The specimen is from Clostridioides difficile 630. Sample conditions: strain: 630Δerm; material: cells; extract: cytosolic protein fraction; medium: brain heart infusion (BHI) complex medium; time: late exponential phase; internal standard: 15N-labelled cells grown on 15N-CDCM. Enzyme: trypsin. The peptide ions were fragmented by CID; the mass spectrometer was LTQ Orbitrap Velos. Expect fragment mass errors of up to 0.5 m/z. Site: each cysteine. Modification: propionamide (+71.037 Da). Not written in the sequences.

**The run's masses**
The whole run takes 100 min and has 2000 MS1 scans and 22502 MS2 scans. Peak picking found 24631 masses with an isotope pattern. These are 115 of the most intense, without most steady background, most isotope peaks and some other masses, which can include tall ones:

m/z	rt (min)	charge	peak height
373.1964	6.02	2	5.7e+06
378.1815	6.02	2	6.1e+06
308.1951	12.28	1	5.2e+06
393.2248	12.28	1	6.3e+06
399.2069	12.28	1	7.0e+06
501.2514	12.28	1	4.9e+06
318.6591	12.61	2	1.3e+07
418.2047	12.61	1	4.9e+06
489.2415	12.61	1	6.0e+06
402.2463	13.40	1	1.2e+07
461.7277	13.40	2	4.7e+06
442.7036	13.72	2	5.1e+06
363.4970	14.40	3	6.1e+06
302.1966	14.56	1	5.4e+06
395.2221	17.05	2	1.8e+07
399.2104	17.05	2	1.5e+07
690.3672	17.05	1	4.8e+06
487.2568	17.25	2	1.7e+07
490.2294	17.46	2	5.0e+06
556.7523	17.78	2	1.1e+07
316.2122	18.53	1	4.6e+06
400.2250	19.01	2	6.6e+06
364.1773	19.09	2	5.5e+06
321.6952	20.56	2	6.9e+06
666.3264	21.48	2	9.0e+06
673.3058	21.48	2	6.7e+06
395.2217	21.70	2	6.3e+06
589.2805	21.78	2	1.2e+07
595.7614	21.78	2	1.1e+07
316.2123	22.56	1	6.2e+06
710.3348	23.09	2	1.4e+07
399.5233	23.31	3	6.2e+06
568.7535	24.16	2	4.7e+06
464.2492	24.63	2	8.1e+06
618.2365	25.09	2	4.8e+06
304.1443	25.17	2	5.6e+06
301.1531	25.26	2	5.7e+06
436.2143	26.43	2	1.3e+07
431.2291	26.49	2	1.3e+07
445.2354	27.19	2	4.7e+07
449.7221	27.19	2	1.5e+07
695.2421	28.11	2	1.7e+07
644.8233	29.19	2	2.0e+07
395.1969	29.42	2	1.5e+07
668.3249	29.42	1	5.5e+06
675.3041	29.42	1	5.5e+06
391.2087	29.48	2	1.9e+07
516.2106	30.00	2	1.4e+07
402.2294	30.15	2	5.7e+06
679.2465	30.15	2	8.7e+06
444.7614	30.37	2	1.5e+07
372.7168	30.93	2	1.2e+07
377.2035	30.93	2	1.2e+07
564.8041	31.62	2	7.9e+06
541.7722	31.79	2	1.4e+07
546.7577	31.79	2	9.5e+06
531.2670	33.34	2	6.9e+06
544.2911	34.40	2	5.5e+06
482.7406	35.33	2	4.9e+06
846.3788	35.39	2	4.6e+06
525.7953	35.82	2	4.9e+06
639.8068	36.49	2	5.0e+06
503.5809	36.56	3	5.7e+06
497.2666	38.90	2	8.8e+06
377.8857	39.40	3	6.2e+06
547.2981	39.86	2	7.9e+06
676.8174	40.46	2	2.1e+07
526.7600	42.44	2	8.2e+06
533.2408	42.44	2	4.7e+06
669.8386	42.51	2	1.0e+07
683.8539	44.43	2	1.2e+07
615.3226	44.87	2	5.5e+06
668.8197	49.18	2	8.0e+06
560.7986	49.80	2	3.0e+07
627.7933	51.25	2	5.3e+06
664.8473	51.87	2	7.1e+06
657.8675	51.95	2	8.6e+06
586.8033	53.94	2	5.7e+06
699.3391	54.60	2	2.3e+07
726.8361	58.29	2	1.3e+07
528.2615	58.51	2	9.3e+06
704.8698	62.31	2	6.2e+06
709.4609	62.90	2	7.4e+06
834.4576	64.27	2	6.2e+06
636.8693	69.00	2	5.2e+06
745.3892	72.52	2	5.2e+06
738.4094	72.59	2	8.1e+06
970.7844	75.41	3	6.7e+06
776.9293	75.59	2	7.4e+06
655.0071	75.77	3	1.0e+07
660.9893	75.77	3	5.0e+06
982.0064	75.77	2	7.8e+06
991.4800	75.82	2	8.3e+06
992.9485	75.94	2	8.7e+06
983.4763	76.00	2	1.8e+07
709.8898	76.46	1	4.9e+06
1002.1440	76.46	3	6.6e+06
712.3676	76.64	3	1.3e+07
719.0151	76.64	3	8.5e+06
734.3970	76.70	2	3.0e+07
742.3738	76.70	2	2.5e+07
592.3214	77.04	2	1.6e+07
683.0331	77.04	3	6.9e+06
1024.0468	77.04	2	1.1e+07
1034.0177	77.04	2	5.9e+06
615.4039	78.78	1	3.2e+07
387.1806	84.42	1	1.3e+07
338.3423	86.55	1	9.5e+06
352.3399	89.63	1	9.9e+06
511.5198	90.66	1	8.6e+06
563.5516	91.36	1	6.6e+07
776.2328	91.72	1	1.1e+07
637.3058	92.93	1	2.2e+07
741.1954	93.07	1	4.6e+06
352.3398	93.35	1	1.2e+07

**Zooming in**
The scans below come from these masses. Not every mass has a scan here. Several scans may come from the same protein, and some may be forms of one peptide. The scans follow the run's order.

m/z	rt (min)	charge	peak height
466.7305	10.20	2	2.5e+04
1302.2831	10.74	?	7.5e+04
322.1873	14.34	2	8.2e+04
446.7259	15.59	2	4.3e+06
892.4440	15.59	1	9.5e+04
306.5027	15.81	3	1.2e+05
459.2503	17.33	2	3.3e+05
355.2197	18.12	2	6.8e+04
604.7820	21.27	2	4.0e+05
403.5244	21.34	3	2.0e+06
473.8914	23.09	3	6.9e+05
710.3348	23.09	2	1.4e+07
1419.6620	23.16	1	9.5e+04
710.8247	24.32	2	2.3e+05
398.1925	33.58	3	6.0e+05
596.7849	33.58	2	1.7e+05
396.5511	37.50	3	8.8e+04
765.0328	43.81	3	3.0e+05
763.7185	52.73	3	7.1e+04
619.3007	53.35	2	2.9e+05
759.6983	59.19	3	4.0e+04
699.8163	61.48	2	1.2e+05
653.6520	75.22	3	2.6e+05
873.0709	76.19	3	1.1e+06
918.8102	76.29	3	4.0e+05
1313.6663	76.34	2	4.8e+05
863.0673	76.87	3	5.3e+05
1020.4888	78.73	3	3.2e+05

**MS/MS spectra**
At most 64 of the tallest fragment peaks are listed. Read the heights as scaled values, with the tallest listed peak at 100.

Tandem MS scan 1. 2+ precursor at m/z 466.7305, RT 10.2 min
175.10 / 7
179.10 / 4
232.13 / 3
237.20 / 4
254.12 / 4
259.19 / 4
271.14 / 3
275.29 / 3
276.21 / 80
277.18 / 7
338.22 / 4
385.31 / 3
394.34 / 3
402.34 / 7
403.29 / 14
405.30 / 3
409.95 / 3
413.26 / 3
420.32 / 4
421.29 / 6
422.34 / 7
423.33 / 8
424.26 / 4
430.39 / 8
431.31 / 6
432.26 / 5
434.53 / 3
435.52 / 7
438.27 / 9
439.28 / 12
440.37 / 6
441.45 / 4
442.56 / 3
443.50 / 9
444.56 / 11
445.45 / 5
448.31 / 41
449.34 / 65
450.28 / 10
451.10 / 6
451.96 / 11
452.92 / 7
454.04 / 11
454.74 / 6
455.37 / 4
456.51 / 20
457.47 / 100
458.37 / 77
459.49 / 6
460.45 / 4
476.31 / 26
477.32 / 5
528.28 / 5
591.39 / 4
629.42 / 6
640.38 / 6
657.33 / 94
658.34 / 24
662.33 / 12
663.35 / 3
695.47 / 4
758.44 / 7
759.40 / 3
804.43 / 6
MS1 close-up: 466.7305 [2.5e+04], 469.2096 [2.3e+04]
Leading candidate: NRADAETR
Chance of being right: 99%
Close rivals: none
Fragment ions:
prec-H2O++	457.47
b6	657.33
y2	276.21
y4	476.31
b6 isotope	658.34
y6	662.33
b4-H2O	439.28
y1	175.10
b7	758.44
b6-NH3	640.38
y4 isotope	477.32
b5	528.28
y2-NH3	259.19
b2-NH3	254.12
y5	591.39
b7 isotope	759.40
y6 isotope	663.35
y3	405.30
b2	271.14

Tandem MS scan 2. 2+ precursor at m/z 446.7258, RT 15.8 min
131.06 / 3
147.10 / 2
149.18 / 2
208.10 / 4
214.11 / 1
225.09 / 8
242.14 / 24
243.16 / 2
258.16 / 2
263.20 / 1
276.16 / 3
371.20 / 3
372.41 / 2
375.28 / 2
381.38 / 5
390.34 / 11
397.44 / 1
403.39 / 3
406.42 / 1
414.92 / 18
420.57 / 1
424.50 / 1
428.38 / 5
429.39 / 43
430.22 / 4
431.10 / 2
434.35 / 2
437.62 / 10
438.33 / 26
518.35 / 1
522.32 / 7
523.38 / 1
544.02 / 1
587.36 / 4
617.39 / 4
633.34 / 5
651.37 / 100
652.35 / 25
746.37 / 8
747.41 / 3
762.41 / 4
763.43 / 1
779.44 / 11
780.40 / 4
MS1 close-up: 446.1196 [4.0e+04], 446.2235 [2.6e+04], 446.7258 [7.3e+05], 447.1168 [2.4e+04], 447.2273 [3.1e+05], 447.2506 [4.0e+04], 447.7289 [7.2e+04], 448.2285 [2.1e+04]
Leading candidate: LQEM[Oxidation]VEK
Chance of being right: 99%
Close rivals: none
Fragment ions:
y5	651.37
y5 isotope	652.35
b2	242.14
y6	779.44
y6++	390.34
prec-H2O++	437.62
b2-NH3	225.09
b6	746.37
y4	522.32
y5-H2O	633.34
y6-NH3	762.41
b5	617.39
y6 isotope	780.40
b3	371.20
y2	276.16
b6 isotope	747.41
y3	375.28
y1	147.10
y6-NH3 isotope	763.43
y4 isotope	523.38

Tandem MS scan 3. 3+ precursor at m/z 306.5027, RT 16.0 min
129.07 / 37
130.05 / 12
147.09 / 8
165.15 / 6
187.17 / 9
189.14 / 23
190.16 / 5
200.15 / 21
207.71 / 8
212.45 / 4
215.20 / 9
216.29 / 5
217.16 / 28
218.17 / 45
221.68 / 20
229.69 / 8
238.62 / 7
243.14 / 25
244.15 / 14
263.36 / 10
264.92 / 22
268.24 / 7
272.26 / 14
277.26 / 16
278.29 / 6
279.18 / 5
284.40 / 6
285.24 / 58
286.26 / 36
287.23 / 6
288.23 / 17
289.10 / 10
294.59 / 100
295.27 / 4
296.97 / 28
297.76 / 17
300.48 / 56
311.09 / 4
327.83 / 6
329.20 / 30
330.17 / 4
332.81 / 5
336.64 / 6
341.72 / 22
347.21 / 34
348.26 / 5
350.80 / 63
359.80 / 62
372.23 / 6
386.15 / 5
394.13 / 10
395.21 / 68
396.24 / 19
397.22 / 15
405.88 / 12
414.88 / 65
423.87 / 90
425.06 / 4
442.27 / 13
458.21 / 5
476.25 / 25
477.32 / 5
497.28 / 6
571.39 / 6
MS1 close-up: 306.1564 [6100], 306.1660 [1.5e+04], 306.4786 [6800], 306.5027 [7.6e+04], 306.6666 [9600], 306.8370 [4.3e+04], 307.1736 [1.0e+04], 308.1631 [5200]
Leading candidate: AKLEEEAK
Chance of being right: 99%
Close rivals: none
Fragment ions:
y7++	423.87
b6++	350.80
y6++	359.80
a3	285.24
prec-H2O+++	300.48
y2	218.17
y1-H2O	129.07
y3	347.21
y4	476.25
b2	200.15
b4++	221.68
b4	442.27
y1	147.09
y4++	238.62
b5	571.39
y4 isotope	477.32
b3-H2O	295.27

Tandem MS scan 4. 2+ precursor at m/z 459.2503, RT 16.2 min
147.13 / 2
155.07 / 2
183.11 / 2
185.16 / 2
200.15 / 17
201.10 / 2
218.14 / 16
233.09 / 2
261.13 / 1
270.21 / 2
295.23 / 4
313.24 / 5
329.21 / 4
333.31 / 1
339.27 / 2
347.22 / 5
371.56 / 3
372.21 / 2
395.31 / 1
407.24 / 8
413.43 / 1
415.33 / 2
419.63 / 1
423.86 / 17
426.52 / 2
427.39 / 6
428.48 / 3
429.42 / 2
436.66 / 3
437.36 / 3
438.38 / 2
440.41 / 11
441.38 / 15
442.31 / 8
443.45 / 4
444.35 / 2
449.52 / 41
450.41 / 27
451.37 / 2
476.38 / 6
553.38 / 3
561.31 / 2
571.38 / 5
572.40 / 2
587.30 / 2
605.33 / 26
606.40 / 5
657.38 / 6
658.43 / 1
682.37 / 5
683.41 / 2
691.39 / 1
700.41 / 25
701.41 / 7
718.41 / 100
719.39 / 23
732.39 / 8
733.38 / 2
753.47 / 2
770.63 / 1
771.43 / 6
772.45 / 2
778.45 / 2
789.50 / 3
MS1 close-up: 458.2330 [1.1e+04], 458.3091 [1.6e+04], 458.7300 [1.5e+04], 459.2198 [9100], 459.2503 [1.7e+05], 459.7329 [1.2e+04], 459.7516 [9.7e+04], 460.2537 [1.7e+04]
The same neutral mass as scan 3, in a different charge state and at about the same time. The peaks in common include scan 3's b2, b4, b5, y1, y2, y3, y4 and y7++.
Leading candidate: AKLEEEAK
Chance of being right: 99%
Close rivals: none
Fragment ions:
y6	718.41
y5	605.33
b6	700.41
y6 isotope	719.39
y7++	423.86
b2	200.15
y2	218.14
b4	442.31
b7	771.43
y4	476.38
y5 isotope	606.40
b3	313.24
b6-H2O	682.37
y3	347.22
b5	571.38
b3-H2O	295.23
y3-H2O	329.21
b5-H2O	553.38
y1	147.13
b2-NH3	183.11
b5 isotope	572.40
b7 isotope	772.45

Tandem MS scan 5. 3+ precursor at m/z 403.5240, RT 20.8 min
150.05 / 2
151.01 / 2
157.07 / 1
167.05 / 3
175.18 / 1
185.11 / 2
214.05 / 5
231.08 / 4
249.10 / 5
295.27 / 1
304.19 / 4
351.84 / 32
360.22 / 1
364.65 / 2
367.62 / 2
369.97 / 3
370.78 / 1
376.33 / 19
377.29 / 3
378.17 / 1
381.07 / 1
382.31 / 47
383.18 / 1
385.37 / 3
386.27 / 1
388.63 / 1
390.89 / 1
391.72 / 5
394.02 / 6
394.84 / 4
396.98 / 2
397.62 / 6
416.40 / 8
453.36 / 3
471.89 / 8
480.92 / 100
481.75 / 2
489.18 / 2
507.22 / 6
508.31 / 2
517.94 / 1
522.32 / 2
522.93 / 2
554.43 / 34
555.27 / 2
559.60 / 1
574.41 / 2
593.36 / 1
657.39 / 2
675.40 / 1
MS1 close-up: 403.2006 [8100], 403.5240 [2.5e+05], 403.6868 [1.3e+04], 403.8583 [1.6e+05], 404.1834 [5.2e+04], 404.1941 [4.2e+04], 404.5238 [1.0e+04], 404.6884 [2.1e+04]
Leading candidate: TM[Oxidation]EELREER
Chance of being right: 99%
Close rivals: none
Fragment ions:
y7++	480.92
y8++	554.43
y5++	351.84
y7-H2O++	471.89
b4	507.22
b2	249.10
y2	304.19
b2-H2O	231.08
b7++	453.36
b4 isotope	508.31

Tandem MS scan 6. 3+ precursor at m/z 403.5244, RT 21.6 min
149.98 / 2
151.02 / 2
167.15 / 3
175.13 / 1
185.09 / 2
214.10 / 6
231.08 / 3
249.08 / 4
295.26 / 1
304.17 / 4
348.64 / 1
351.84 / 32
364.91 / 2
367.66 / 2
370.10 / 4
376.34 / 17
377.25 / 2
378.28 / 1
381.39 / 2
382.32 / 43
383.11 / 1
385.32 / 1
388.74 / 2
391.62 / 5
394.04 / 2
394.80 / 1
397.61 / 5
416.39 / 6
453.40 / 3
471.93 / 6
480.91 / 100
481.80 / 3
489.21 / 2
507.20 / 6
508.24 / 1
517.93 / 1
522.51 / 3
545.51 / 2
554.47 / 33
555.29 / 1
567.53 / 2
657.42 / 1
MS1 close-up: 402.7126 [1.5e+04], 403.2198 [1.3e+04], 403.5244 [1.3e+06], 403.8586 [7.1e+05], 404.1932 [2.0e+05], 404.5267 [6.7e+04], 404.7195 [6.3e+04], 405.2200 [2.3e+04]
The same precursor as scan 5. Recurring here: that scan's b2, b4, b7++, y2, y5++, y7++ and y8++.
Leading candidate: TM[Oxidation]EELREER
Chance of being right: 99%
Close rivals: none
Fragment ions:
y7++	480.91
y8++	554.47
y5++	351.84
b4	507.20
y6++	416.39
b2	249.08
y2	304.17
b2-H2O	231.08
b7++	453.40
b4 isotope	508.24

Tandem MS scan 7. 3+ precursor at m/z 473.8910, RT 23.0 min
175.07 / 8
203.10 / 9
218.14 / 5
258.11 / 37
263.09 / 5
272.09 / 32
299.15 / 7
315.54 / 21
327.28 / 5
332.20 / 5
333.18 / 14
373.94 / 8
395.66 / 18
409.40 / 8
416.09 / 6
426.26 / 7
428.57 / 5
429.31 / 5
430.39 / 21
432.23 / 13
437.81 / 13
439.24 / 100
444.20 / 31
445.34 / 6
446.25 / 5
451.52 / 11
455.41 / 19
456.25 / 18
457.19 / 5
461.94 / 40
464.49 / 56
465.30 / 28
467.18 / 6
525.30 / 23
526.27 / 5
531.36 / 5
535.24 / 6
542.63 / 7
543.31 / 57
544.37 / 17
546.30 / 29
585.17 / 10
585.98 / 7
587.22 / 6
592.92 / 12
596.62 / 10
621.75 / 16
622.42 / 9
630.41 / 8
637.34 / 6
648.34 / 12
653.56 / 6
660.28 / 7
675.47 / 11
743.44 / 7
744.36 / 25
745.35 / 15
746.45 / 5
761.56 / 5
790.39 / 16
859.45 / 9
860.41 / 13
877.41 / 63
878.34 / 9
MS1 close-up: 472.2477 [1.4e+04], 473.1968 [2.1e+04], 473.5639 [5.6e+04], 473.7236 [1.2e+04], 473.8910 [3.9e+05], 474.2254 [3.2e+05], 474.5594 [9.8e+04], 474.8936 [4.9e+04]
Leading candidate: VENTVSDENVDAK
Chance of being right: 99%
Close rivals: none
Fragment ions:
y8++	439.24
y8	877.41
b5	543.31
b4	444.20
y5	546.30
b5-H2O	525.30
b6++	315.54
y8-H2O++	430.39
y7++	395.66
y7	790.39
y3	333.18
y8-NH3	860.41
y4	432.23
b8++	437.81
b11-H2O++	592.92
y6	675.47
y11++	596.62
y8 isotope	878.34
b6	630.41
b4-H2O	426.26
b10-H2O++	535.24
b4 isotope	445.34
b12++	637.34
y2	218.14

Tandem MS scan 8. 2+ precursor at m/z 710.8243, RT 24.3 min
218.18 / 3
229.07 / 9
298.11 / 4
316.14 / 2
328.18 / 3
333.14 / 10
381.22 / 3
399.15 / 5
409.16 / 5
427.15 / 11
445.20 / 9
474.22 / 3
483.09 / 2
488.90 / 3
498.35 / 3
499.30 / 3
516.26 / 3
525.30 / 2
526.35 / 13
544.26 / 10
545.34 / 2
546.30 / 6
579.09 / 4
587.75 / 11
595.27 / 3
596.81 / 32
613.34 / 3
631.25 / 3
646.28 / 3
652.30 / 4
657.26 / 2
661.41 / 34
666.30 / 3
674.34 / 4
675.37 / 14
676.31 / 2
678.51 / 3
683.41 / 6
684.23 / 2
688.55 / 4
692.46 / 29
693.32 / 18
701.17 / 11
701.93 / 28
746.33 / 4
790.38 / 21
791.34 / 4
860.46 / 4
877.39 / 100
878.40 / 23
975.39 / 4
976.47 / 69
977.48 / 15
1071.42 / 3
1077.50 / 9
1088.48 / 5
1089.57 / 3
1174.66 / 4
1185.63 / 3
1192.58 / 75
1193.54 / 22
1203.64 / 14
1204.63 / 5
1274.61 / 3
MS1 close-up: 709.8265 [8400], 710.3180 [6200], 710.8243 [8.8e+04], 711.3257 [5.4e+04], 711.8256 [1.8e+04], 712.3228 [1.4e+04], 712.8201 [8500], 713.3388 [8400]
Relative to scan 7, this peptide measures about 0.98 Da heavier. Recurring here: that scan's y2, y3, y5, y6, y7, y8 and y11++.
Leading candidate: VEN[Deamidated]TVSDENVDAK
Chance of being right: 99%
Close rivals: none
Fragment ions:
y8	877.39
y11	1192.58
y9	976.47
y12++	661.41
y11++	596.81
prec-H2O++	701.93
y8 isotope	878.40
y11 isotope	1193.54
y7	790.38
y9 isotope	977.48
y6	675.37
b11	1203.64
b5-H2O	526.35
y11-H2O++	587.75
b4-H2O	427.15
y3	333.14
b5	544.26
b4	445.20
y10	1077.50
b2	229.07
y5	546.30
b10	1088.48
b11 isotope	1204.63
b7	746.33
y7 isotope	791.34
y8-NH3	860.46
b6	631.25
b12	1274.61
y2	218.18
y9++	488.90
b11-H2O	1185.63
b10 isotope	1089.57
b6-H2O	613.34
b10-NH3	1071.42
a5	516.26
y6 isotope	676.31
b5 isotope	545.34
y6-H2O	657.26

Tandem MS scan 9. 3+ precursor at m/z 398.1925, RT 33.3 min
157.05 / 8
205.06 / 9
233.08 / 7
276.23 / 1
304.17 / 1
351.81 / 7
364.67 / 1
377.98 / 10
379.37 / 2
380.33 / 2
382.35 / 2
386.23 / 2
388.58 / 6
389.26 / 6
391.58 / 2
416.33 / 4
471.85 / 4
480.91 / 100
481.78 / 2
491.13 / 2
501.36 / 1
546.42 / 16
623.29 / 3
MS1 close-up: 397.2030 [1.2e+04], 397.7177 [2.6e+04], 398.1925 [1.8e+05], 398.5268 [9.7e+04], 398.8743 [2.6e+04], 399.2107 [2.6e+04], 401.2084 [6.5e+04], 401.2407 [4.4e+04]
Relative to scan 5, this peptide measures about 15.99 Da lighter. The peaks in common include that scan's y5++ and y7++. Shifted by that mass, divided by the ion's charge: that scan's b2 to 233.08, b4 to 491.13, y8++ to 546.42.
Leading candidate: TMEELREER
Chance of being right: 99%
Close rivals: none
Fragment ions:
y7++	480.91
y8++	546.42
a2	205.06
y1-H2O	157.05
y5++	351.81
b2	233.08
y7-H2O++	471.85
b4	491.13

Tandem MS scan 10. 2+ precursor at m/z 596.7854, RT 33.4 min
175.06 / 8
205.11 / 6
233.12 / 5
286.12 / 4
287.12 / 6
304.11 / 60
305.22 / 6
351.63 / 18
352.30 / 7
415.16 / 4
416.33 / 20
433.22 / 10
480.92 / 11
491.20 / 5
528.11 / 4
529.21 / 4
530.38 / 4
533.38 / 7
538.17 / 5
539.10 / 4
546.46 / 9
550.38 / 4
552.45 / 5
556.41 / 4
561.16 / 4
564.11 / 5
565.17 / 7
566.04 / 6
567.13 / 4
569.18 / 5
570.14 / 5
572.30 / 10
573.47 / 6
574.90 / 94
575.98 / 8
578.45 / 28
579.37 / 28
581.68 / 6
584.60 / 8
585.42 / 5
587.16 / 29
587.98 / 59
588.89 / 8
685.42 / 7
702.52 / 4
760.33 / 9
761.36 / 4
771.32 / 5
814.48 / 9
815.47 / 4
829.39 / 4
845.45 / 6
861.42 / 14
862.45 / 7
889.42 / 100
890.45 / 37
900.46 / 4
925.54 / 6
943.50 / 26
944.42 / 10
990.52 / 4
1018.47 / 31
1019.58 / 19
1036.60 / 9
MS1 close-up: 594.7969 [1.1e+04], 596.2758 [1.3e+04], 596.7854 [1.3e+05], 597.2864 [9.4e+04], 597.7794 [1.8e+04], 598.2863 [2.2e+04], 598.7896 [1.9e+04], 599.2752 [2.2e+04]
The same neutral mass as scan 9, in a different charge state and at about the same time. Shared peaks include that scan's b2, b4, y5++, y7++ and y8++.
Leading candidate: TMEELREER
Chance of being right: 99%
Close rivals: none
Fragment ions:
b7	889.42
y2	304.11
prec-H2O++	587.98
b7 isotope	890.45
b8	1018.47
y7-NH3	943.50
y6++	416.33
b8 isotope	1019.58
y5++	351.63
a7	861.42
y7++	480.92
y3	433.22
y7-NH3 isotope	944.42
y4-NH3	572.30
b6	760.33
y8++	546.46
y1	175.06
y5-NH3	685.42
a2	205.11
y2-NH3	287.12
b2	233.12
b4	491.20
y3-H2O	415.16
b6 isotope	761.36

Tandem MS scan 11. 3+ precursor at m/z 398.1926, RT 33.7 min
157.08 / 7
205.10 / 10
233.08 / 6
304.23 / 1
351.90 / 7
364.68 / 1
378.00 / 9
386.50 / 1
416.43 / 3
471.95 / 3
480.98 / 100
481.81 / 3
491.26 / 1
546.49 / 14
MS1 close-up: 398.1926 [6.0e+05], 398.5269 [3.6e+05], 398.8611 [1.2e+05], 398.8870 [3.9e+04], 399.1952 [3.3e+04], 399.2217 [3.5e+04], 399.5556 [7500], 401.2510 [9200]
Same neutral mass as scan 10, at another charge and at about the same time. Recurring here: that scan's b2, b4, y2, y5++, y6++, y7++ and y8++.
Leading candidate: TMEELREER
Chance of being right: 99%
Close rivals: none
Fragment ions:
y7++	480.98
y8++	546.49
a2	205.10
y1-H2O	157.08
y5++	351.90
b2	233.08
y7-H2O++	471.95
y6++	416.43
y2	304.23
b4	491.26

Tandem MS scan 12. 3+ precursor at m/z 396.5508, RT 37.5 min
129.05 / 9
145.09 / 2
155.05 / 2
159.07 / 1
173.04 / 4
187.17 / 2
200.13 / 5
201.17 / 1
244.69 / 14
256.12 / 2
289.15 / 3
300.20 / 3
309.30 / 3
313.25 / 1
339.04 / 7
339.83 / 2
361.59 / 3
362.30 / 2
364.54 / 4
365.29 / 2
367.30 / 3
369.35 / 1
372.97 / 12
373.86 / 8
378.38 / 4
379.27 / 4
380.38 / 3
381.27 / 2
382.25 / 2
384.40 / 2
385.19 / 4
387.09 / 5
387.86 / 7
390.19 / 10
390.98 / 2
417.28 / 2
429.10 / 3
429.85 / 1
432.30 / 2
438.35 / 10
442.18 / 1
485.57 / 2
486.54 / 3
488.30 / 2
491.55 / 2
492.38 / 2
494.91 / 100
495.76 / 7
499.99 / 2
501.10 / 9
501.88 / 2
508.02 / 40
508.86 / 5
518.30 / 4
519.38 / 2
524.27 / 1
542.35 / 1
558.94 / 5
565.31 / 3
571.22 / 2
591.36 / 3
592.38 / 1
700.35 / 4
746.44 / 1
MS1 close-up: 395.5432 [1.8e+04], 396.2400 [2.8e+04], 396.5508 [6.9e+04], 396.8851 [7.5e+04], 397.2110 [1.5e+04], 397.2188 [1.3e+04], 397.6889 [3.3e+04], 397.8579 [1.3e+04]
Against scan 3, this peptide measures about 270.14 Da heavier. The peaks in common include scan 3's b2. Moved by the same mass, divided by the ion's charge: that scan's y1 to 417.28 (y3 here), y6++ to 494.91 (y8++ here), y7++ to 558.94 (y9++ here).
Leading candidate: AKLEEEAKNR
Chance of being right: 99%
Close rivals: none
Fragment ions:
y8++	494.91
y4++	244.69
y9+++	372.97
y7++	438.35
b2	200.13
y9++	558.94
b6	700.35
y2	289.15
y5++	309.30
y3	417.28

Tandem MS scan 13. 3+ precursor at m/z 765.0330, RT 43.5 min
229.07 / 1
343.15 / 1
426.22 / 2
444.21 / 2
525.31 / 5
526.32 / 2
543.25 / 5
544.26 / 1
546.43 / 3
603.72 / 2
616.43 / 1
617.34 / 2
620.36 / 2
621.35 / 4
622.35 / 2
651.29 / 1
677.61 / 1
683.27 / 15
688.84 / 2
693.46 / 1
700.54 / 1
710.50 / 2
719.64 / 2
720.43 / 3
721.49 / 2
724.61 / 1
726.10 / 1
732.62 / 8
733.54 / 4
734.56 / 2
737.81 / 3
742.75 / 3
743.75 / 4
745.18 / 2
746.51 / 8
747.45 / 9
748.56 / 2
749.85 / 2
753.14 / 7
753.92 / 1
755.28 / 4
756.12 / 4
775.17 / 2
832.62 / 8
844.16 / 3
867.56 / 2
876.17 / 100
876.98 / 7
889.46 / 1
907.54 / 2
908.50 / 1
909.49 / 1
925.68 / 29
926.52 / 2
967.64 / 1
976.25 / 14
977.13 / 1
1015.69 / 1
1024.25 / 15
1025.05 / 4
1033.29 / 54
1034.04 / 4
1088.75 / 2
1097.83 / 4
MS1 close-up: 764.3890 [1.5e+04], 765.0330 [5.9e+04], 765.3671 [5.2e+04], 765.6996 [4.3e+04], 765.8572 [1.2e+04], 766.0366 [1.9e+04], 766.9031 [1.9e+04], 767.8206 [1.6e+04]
Against scan 7, the neutral mass is about 873.43 Da heavier. The peaks in common include that scan's b4 and b5. Moved by the same mass, divided by the ion's charge: scan 7's y7++ to 832.62 (y14++ here), y8++ to 876.17 (y15++ here), y11++ to 1033.29 (y18++ here).
Leading candidate: VENTVSDENVDAKLQEM[Oxidation]VEK
Chance of being right: 99%
Close rivals: none
Fragment ions:
y15++	876.17
y18++	1033.29
y16++	925.68
y18-H2O+++	683.27
y18-H2O++	1024.25
y17++	976.25
y14++	832.62
b5	543.25
b5-H2O	525.31
y19++	1097.83
y9++	546.43
y13++	775.17
b4-H2O	426.22
b4	444.21
y12++	710.50
b5 isotope	544.26

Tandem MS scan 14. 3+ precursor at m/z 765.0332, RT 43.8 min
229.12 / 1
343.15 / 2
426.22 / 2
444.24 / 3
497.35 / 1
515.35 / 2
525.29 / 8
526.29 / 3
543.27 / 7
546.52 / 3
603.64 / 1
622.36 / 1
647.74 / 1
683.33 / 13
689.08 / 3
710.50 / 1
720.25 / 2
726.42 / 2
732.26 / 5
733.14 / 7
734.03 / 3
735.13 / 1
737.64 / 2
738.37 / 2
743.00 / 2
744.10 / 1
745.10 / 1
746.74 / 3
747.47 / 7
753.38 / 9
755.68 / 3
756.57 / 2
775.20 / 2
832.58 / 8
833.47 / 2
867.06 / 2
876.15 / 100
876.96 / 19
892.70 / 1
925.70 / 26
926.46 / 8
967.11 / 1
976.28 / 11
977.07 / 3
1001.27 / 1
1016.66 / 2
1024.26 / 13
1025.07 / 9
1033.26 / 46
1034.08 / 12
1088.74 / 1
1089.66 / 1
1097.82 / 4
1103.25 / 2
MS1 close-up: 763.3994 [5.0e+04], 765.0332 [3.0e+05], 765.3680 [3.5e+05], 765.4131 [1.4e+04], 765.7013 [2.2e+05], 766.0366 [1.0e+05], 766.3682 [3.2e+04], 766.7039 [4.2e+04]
The same precursor as scan 13 and at about the same time. The peaks in common include scan 13's b5, y9++, y14++, y15++, y16++, y17++, y18++ and y19++.
Leading candidate: VENTVSDENVDAKLQEM[Oxidation]VEK
Chance of being right: 99%
Close rivals: none
Fragment ions:
y15++	876.15
y18++	1033.26
y16++	925.70
y18-H2O+++ or y18-NH3+++	683.33
y18-H2O++	1024.26
y17++	976.28
b5-H2O	525.29
y14++	832.58
b5	543.27
y19+++	732.26
y19++	1097.82
y18+++	689.08
y9++	546.52
b4	444.24
a5	515.35

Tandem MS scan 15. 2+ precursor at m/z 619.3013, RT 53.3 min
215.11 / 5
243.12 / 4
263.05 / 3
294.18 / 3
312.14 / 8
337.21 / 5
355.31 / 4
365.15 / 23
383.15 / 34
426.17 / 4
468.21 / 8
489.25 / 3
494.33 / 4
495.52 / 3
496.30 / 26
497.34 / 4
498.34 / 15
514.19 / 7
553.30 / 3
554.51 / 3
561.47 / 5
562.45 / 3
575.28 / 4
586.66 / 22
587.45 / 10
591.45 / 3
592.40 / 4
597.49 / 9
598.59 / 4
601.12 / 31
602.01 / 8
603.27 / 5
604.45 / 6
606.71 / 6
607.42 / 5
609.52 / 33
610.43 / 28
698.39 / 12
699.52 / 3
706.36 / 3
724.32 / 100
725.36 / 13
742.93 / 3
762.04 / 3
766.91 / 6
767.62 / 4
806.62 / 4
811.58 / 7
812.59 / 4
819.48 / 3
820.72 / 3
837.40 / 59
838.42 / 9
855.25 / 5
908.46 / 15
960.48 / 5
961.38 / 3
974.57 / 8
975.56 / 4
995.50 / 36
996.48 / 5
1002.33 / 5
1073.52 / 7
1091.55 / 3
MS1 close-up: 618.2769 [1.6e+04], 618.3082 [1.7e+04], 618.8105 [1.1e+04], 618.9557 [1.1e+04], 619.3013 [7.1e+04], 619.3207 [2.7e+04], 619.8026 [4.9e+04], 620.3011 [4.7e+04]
Leading candidate: ELSALDDEFAK
Chance of being right: 99%
Close rivals: none
Fragment ions:
y6	724.32
y7	837.40
y9	995.50
b4-H2O	383.15
b5-H2O	496.30
y3	365.15
y8	908.46
y9++	498.34
y6 isotope	725.36
y7 isotope	838.42
b3-H2O	312.14
b10-H2O	1073.52
y9 isotope	996.48
a2	215.11
b2	243.12
y4	494.33
b5-H2O isotope	497.34
y6-H2O	706.36
y7-H2O	819.48

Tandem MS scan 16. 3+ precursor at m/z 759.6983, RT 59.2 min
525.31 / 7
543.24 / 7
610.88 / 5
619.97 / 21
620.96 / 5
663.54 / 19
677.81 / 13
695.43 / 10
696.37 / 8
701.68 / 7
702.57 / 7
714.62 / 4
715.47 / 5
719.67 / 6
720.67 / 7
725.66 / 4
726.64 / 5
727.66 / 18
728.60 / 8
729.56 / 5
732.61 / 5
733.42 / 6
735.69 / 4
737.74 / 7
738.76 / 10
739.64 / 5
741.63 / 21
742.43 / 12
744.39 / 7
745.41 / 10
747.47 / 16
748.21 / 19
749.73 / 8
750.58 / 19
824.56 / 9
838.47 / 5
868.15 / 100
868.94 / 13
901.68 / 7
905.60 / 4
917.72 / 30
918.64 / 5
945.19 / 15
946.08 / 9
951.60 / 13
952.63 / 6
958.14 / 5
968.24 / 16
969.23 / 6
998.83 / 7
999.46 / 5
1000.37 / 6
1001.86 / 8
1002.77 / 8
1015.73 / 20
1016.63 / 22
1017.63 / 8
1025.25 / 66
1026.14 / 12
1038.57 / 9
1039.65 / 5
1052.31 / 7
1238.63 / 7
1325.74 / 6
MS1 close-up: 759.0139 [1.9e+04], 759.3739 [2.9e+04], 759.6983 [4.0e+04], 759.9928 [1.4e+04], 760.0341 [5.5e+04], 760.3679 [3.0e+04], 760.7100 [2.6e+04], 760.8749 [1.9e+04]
Relative to scan 13, this peptide measures about 16.00 Da lighter. The peaks in common include scan 13's b5. Shifted by that mass, divided by the ion's charge: that scan's y12++ to 702.57, y14++ to 824.56, y15++ to 868.15, y16++ to 917.72, y17++ to 968.24.
Leading candidate: VENTVSDENVDAKLQEMVEK
Chance of being right: 95%
Close rivals: none
Fragment ions:
y15++	868.15
y18++	1025.25
y16++	917.72
y17++	968.24
b7	745.41
y14++	824.56
b18++	1001.86
b5	543.24
y12++	702.57
b5-H2O	525.31

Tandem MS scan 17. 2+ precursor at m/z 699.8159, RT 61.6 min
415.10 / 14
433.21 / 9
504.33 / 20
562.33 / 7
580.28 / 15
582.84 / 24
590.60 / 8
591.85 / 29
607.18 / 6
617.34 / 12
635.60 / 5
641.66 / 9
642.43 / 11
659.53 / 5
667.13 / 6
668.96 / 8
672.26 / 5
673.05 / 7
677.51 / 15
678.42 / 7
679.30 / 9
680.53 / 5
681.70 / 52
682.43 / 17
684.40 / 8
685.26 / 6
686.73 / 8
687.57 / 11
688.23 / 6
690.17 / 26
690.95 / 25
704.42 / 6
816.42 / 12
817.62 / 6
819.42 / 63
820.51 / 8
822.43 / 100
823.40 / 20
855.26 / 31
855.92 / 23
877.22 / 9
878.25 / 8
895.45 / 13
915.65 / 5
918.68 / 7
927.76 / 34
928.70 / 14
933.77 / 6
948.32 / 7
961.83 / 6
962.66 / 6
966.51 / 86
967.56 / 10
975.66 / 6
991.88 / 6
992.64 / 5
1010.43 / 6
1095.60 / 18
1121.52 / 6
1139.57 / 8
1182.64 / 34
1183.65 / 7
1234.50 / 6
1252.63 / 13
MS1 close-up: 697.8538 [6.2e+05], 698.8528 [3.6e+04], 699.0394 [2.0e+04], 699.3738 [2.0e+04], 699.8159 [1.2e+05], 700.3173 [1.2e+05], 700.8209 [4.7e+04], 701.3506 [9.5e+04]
Leading candidate: DTSEFDSLDELK
Chance of being right: 99%
Close rivals: none
Fragment ions:
y8	966.51
y7	819.42
y10	1182.64
y10++	591.85
y10-H2O++	582.84
y4	504.33
y9	1095.60
b5	580.28
b4-H2O	415.10
b8	895.45
b11	1252.63
y5	617.34
y11++	642.43
y8 isotope	967.56
b4	433.21
b10	1139.57
y7 isotope	820.51
b5-H2O	562.33
y10 isotope	1183.65
b9	1010.43
b11-H2O	1234.50
y6	704.42
b10-H2O	1121.52

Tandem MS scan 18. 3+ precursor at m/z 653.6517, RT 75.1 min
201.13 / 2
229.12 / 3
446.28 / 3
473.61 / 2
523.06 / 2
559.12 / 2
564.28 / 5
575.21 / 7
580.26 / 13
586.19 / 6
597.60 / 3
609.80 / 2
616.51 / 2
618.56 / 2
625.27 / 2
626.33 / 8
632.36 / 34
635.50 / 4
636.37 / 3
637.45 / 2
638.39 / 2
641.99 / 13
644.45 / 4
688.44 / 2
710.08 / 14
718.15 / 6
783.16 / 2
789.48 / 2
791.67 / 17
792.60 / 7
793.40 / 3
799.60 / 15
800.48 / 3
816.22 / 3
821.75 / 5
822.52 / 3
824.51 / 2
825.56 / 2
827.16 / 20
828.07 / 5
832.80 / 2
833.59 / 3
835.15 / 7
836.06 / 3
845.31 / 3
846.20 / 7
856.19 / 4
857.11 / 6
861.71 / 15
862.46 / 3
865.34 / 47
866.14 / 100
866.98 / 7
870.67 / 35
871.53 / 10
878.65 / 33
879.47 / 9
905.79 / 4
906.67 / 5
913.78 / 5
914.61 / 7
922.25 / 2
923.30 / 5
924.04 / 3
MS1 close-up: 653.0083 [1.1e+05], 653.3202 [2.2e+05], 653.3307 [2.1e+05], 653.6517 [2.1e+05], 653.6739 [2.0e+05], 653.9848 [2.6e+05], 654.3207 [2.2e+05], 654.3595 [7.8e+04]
Leading candidate: MASAYNM[Oxidation]EVEKIEASLR via the M+1 peak
Chance of being right: 55%
Close rivals: M[Oxidation]ASAYNMEVEKIEASLR via the M+1 peak 45%
The peaks do not settle the modification site.
Fragment ions (best match):
y15++	878.65
b15-H2O++	827.16
y13++	799.60
y5	575.21
y4	446.28
y6	688.44
b6	638.39

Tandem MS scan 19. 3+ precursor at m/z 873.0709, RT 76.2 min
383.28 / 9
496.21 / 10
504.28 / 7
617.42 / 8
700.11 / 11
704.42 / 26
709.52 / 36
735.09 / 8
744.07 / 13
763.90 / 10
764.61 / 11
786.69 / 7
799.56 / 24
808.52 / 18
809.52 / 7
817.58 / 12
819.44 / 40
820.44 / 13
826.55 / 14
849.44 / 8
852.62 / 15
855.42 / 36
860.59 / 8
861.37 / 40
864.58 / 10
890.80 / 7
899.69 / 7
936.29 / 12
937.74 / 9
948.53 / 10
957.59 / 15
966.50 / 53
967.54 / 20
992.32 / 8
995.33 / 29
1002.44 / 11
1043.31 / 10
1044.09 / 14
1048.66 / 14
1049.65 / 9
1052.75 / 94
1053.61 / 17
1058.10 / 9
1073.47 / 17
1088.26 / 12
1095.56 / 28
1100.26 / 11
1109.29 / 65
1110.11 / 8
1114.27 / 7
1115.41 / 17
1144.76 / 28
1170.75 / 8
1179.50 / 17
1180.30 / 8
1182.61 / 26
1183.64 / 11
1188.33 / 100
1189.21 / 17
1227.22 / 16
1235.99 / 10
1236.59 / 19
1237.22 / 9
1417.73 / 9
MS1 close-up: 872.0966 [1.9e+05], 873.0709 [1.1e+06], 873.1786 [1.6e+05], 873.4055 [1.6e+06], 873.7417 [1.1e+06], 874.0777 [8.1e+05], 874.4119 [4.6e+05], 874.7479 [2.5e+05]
Relative to scan 17, the neutral mass is about 1218.57 Da heavier. Shared peaks include scan 17's y4, y5, y6, y7, y8, y9 and y10.
Leading candidate: ELSALDDEFAKDTSEFDSLDELK
Chance of being right: 99%
Close rivals: none
Fragment ions:
y21++	1188.33
y18++	1052.75
y19++	1109.29
y8	966.50
y7	819.44
b13-H2O++	709.52
b8-H2O	855.42
y17++	995.33
y9	1095.56
y20++	1144.76
y6	704.42
y10	1182.61
y14++	799.56
y8 isotope	967.54
b21++	1179.50
b10-H2O	1073.47
b22-H2O++	1227.22
b17++	957.59
b19-H2O++	1048.66
b15++	826.55
y7 isotope	820.44
b15-H2O++	817.58
y12++	700.11
b9-H2O	1002.44
y10 isotope	1183.64
y8-H2O or b17-H2O++	948.53
b5-H2O	496.21
y13++	763.90
b4-H2O	383.28
y16++	937.74
y5	617.42
b21-H2O++	1170.75
y4	504.28
b16-H2O++	890.80

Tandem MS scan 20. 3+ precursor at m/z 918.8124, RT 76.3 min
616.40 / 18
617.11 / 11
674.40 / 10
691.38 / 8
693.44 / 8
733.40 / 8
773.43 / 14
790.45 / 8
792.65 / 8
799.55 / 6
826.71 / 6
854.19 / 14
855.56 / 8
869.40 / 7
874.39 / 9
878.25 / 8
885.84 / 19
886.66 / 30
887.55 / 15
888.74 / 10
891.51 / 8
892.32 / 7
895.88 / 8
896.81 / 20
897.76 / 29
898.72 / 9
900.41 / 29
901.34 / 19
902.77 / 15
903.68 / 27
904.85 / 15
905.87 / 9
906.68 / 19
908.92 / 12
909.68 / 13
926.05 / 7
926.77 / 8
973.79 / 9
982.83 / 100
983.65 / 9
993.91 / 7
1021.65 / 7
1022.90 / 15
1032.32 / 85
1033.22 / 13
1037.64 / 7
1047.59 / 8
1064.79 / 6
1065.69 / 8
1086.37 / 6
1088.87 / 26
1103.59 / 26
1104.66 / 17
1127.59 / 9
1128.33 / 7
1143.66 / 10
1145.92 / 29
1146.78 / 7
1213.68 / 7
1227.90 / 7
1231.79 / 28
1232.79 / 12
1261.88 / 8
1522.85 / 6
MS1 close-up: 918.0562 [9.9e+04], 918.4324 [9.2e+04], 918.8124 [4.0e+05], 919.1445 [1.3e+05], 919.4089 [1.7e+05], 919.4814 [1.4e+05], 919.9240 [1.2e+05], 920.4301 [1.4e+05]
Leading candidate: GENYNLVIGSNTFIPGFEEQLVGKK via the M+1 peak
Chance of being right: 90%
Close rivals: none
Fragment ions:
y18++	982.83
y19++	1032.32
y21++	1145.92
y16++	897.76
y11	1231.79
b17-H2O++ or b8	903.68
y20++	1088.87
y11++	616.40
b7-NH3	773.43
y15++	854.19
y11 isotope	1232.79
b6	691.38
b7	790.45
b10	1047.59
y11-H2O	1213.68
y17++	926.05
b14	1522.85

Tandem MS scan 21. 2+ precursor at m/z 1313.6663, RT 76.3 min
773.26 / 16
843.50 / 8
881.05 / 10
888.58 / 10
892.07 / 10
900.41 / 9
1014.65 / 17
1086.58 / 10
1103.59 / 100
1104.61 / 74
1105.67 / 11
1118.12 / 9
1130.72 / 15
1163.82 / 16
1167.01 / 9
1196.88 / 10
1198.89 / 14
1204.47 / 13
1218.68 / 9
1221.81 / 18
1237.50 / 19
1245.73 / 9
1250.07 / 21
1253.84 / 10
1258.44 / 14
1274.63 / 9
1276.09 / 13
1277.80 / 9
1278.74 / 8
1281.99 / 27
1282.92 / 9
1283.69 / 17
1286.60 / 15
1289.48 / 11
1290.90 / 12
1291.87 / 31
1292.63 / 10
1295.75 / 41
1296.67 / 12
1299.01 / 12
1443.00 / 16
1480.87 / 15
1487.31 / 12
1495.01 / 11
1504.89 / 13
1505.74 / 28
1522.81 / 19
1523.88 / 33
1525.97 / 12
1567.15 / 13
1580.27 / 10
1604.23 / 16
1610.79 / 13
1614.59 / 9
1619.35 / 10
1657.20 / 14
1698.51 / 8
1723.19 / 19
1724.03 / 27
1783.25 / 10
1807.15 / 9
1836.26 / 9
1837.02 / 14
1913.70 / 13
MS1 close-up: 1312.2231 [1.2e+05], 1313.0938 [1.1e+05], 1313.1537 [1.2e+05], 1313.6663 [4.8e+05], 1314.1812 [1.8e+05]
Leading candidate: GENYNLVIGSNTFIPGFEEQLVGK via the M+1 peak
Chance of being right: 55%
Close rivals: none
Fragment ions:
y10	1103.59
y10 isotope	1104.61
b14-NH3	1505.74
b14	1522.81
b7-NH3	773.26
b14-H2O	1504.89
y10-NH3	1086.58

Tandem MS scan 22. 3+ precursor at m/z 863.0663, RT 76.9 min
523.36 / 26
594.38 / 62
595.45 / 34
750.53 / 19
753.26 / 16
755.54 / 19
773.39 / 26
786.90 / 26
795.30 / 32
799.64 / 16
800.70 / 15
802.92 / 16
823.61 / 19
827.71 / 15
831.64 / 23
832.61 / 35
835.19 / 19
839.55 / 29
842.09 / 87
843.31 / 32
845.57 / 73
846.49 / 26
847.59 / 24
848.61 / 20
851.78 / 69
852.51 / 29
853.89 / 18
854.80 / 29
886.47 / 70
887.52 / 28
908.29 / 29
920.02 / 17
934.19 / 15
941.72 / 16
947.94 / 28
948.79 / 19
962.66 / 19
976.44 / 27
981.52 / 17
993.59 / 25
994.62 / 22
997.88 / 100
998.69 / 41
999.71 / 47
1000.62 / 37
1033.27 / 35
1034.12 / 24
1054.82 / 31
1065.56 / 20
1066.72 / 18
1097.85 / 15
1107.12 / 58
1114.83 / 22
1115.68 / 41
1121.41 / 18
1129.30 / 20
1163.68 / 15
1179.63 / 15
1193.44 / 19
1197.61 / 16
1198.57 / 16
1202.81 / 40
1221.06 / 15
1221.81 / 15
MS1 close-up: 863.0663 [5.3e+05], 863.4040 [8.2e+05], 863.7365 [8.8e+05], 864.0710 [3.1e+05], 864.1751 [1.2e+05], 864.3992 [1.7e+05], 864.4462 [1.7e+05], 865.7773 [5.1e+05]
Leading candidate: ALEDGDTAIIDFEGFENGVAFDGGK
Chance of being right: 90%
Close rivals: none
Fragment ions:
b19++	997.88
b9	886.47
y16++	851.78
y6	594.38
b10	999.71
b10 isotope	1000.62
b20++	1033.27
y15++	795.30
y17++	908.29
b9 isotope	887.52
b18++	947.94
y5	523.36
b8	773.39
y10	993.59
y8	750.53
b10-H2O	981.52
y12	1197.61
b24++	1221.06

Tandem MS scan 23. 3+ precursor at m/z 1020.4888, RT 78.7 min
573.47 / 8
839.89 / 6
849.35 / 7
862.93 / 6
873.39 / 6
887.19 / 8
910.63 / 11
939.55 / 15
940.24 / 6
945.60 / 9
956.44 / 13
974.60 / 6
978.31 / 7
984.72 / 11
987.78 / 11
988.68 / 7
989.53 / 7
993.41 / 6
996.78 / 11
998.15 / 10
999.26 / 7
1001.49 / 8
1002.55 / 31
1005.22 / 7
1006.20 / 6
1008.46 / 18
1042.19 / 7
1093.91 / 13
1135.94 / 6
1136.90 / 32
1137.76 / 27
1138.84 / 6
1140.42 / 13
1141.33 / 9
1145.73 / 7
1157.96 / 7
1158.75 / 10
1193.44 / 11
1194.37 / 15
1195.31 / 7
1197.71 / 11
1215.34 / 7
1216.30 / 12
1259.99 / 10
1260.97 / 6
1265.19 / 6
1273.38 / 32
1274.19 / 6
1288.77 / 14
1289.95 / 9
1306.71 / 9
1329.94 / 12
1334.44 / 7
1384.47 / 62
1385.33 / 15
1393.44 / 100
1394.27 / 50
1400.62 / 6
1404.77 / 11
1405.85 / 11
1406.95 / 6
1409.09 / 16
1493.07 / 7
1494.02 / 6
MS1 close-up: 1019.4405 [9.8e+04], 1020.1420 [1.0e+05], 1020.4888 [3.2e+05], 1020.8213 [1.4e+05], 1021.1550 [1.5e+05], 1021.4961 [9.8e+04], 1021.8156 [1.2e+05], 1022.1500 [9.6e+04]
Leading candidate: ELSALDDEFAKDTSEFDSLDELKADVR via the M+1 peak
Chance of being right: 90%
Close rivals: none
Fragment ions:
b25++	1393.44
b25-H2O++	1384.47
y22++	1273.38
b9-H2O	1002.55
y25++	1409.09
y25+++	939.55
y19++	1093.91
y23++	1329.94
y17++	984.72
y24+++	910.63
y8	945.60
a12	1306.71
y10++	573.47
y20++	1157.96
y10	1145.73
b12	1334.44
y15++	862.93
b8	873.39

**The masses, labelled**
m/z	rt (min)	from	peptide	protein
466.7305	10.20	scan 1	NRADAETR	tig
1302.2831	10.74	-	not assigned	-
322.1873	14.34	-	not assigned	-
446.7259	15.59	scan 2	LQEM[Oxidation]VEK	tig
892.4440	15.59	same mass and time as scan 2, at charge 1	LQEM[Oxidation]VEK	tig
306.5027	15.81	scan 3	AKLEEEAK	tig
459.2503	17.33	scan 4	AKLEEEAK	tig
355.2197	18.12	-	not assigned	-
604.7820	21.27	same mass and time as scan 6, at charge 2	TM[Oxidation]EELREER	tig
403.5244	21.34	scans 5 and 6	TM[Oxidation]EELREER	tig
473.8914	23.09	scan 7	VENTVSDENVDAK	tig
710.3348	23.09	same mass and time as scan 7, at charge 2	VENTVSDENVDAK	tig
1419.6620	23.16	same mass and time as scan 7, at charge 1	VENTVSDENVDAK	tig
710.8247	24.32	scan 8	VEN[Deamidated]TVSDENVDAK	tig
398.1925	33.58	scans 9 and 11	TMEELREER	tig
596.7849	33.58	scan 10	TMEELREER	tig
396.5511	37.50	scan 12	AKLEEEAKNR	tig
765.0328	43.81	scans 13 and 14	VENTVSDENVDAKLQEM[Oxidation]VEK	tig
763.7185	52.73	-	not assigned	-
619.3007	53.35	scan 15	ELSALDDEFAK	tig
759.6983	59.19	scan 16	VENTVSDENVDAKLQEMVEK	tig
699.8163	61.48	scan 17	DTSEFDSLDELK	tig
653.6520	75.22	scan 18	MASAYNM[Oxidation]EVEKIEASLR via the M+1 peak (site uncertain)	tig
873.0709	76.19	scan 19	ELSALDDEFAKDTSEFDSLDELK	tig
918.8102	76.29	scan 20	GENYNLVIGSNTFIPGFEEQLVGKK via the M+1 peak	tig
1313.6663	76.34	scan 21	GENYNLVIGSNTFIPGFEEQLVGK via the M+1 peak (uncertain)	tig, if the peptide is right
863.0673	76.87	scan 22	ALEDGDTAIIDFEGFENGVAFDGGK	tig
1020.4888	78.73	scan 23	ELSALDDEFAKDTSEFDSLDELKADVR via the M+1 peak	tig

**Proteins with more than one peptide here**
- Scans 1, 2, 3, 4, 5, 6, 7, 8, 9, 10, 11, 12, 13, 14, 15, 16, 17, 18, 19, 20, 22 and 23: 14 peptides of Trigger factor (tig, Q180E9). These scans cover residues 129-148, 159-208, 246-288, 340-348 and 385-401 of its 428 residues. Scan 21 may belong here too.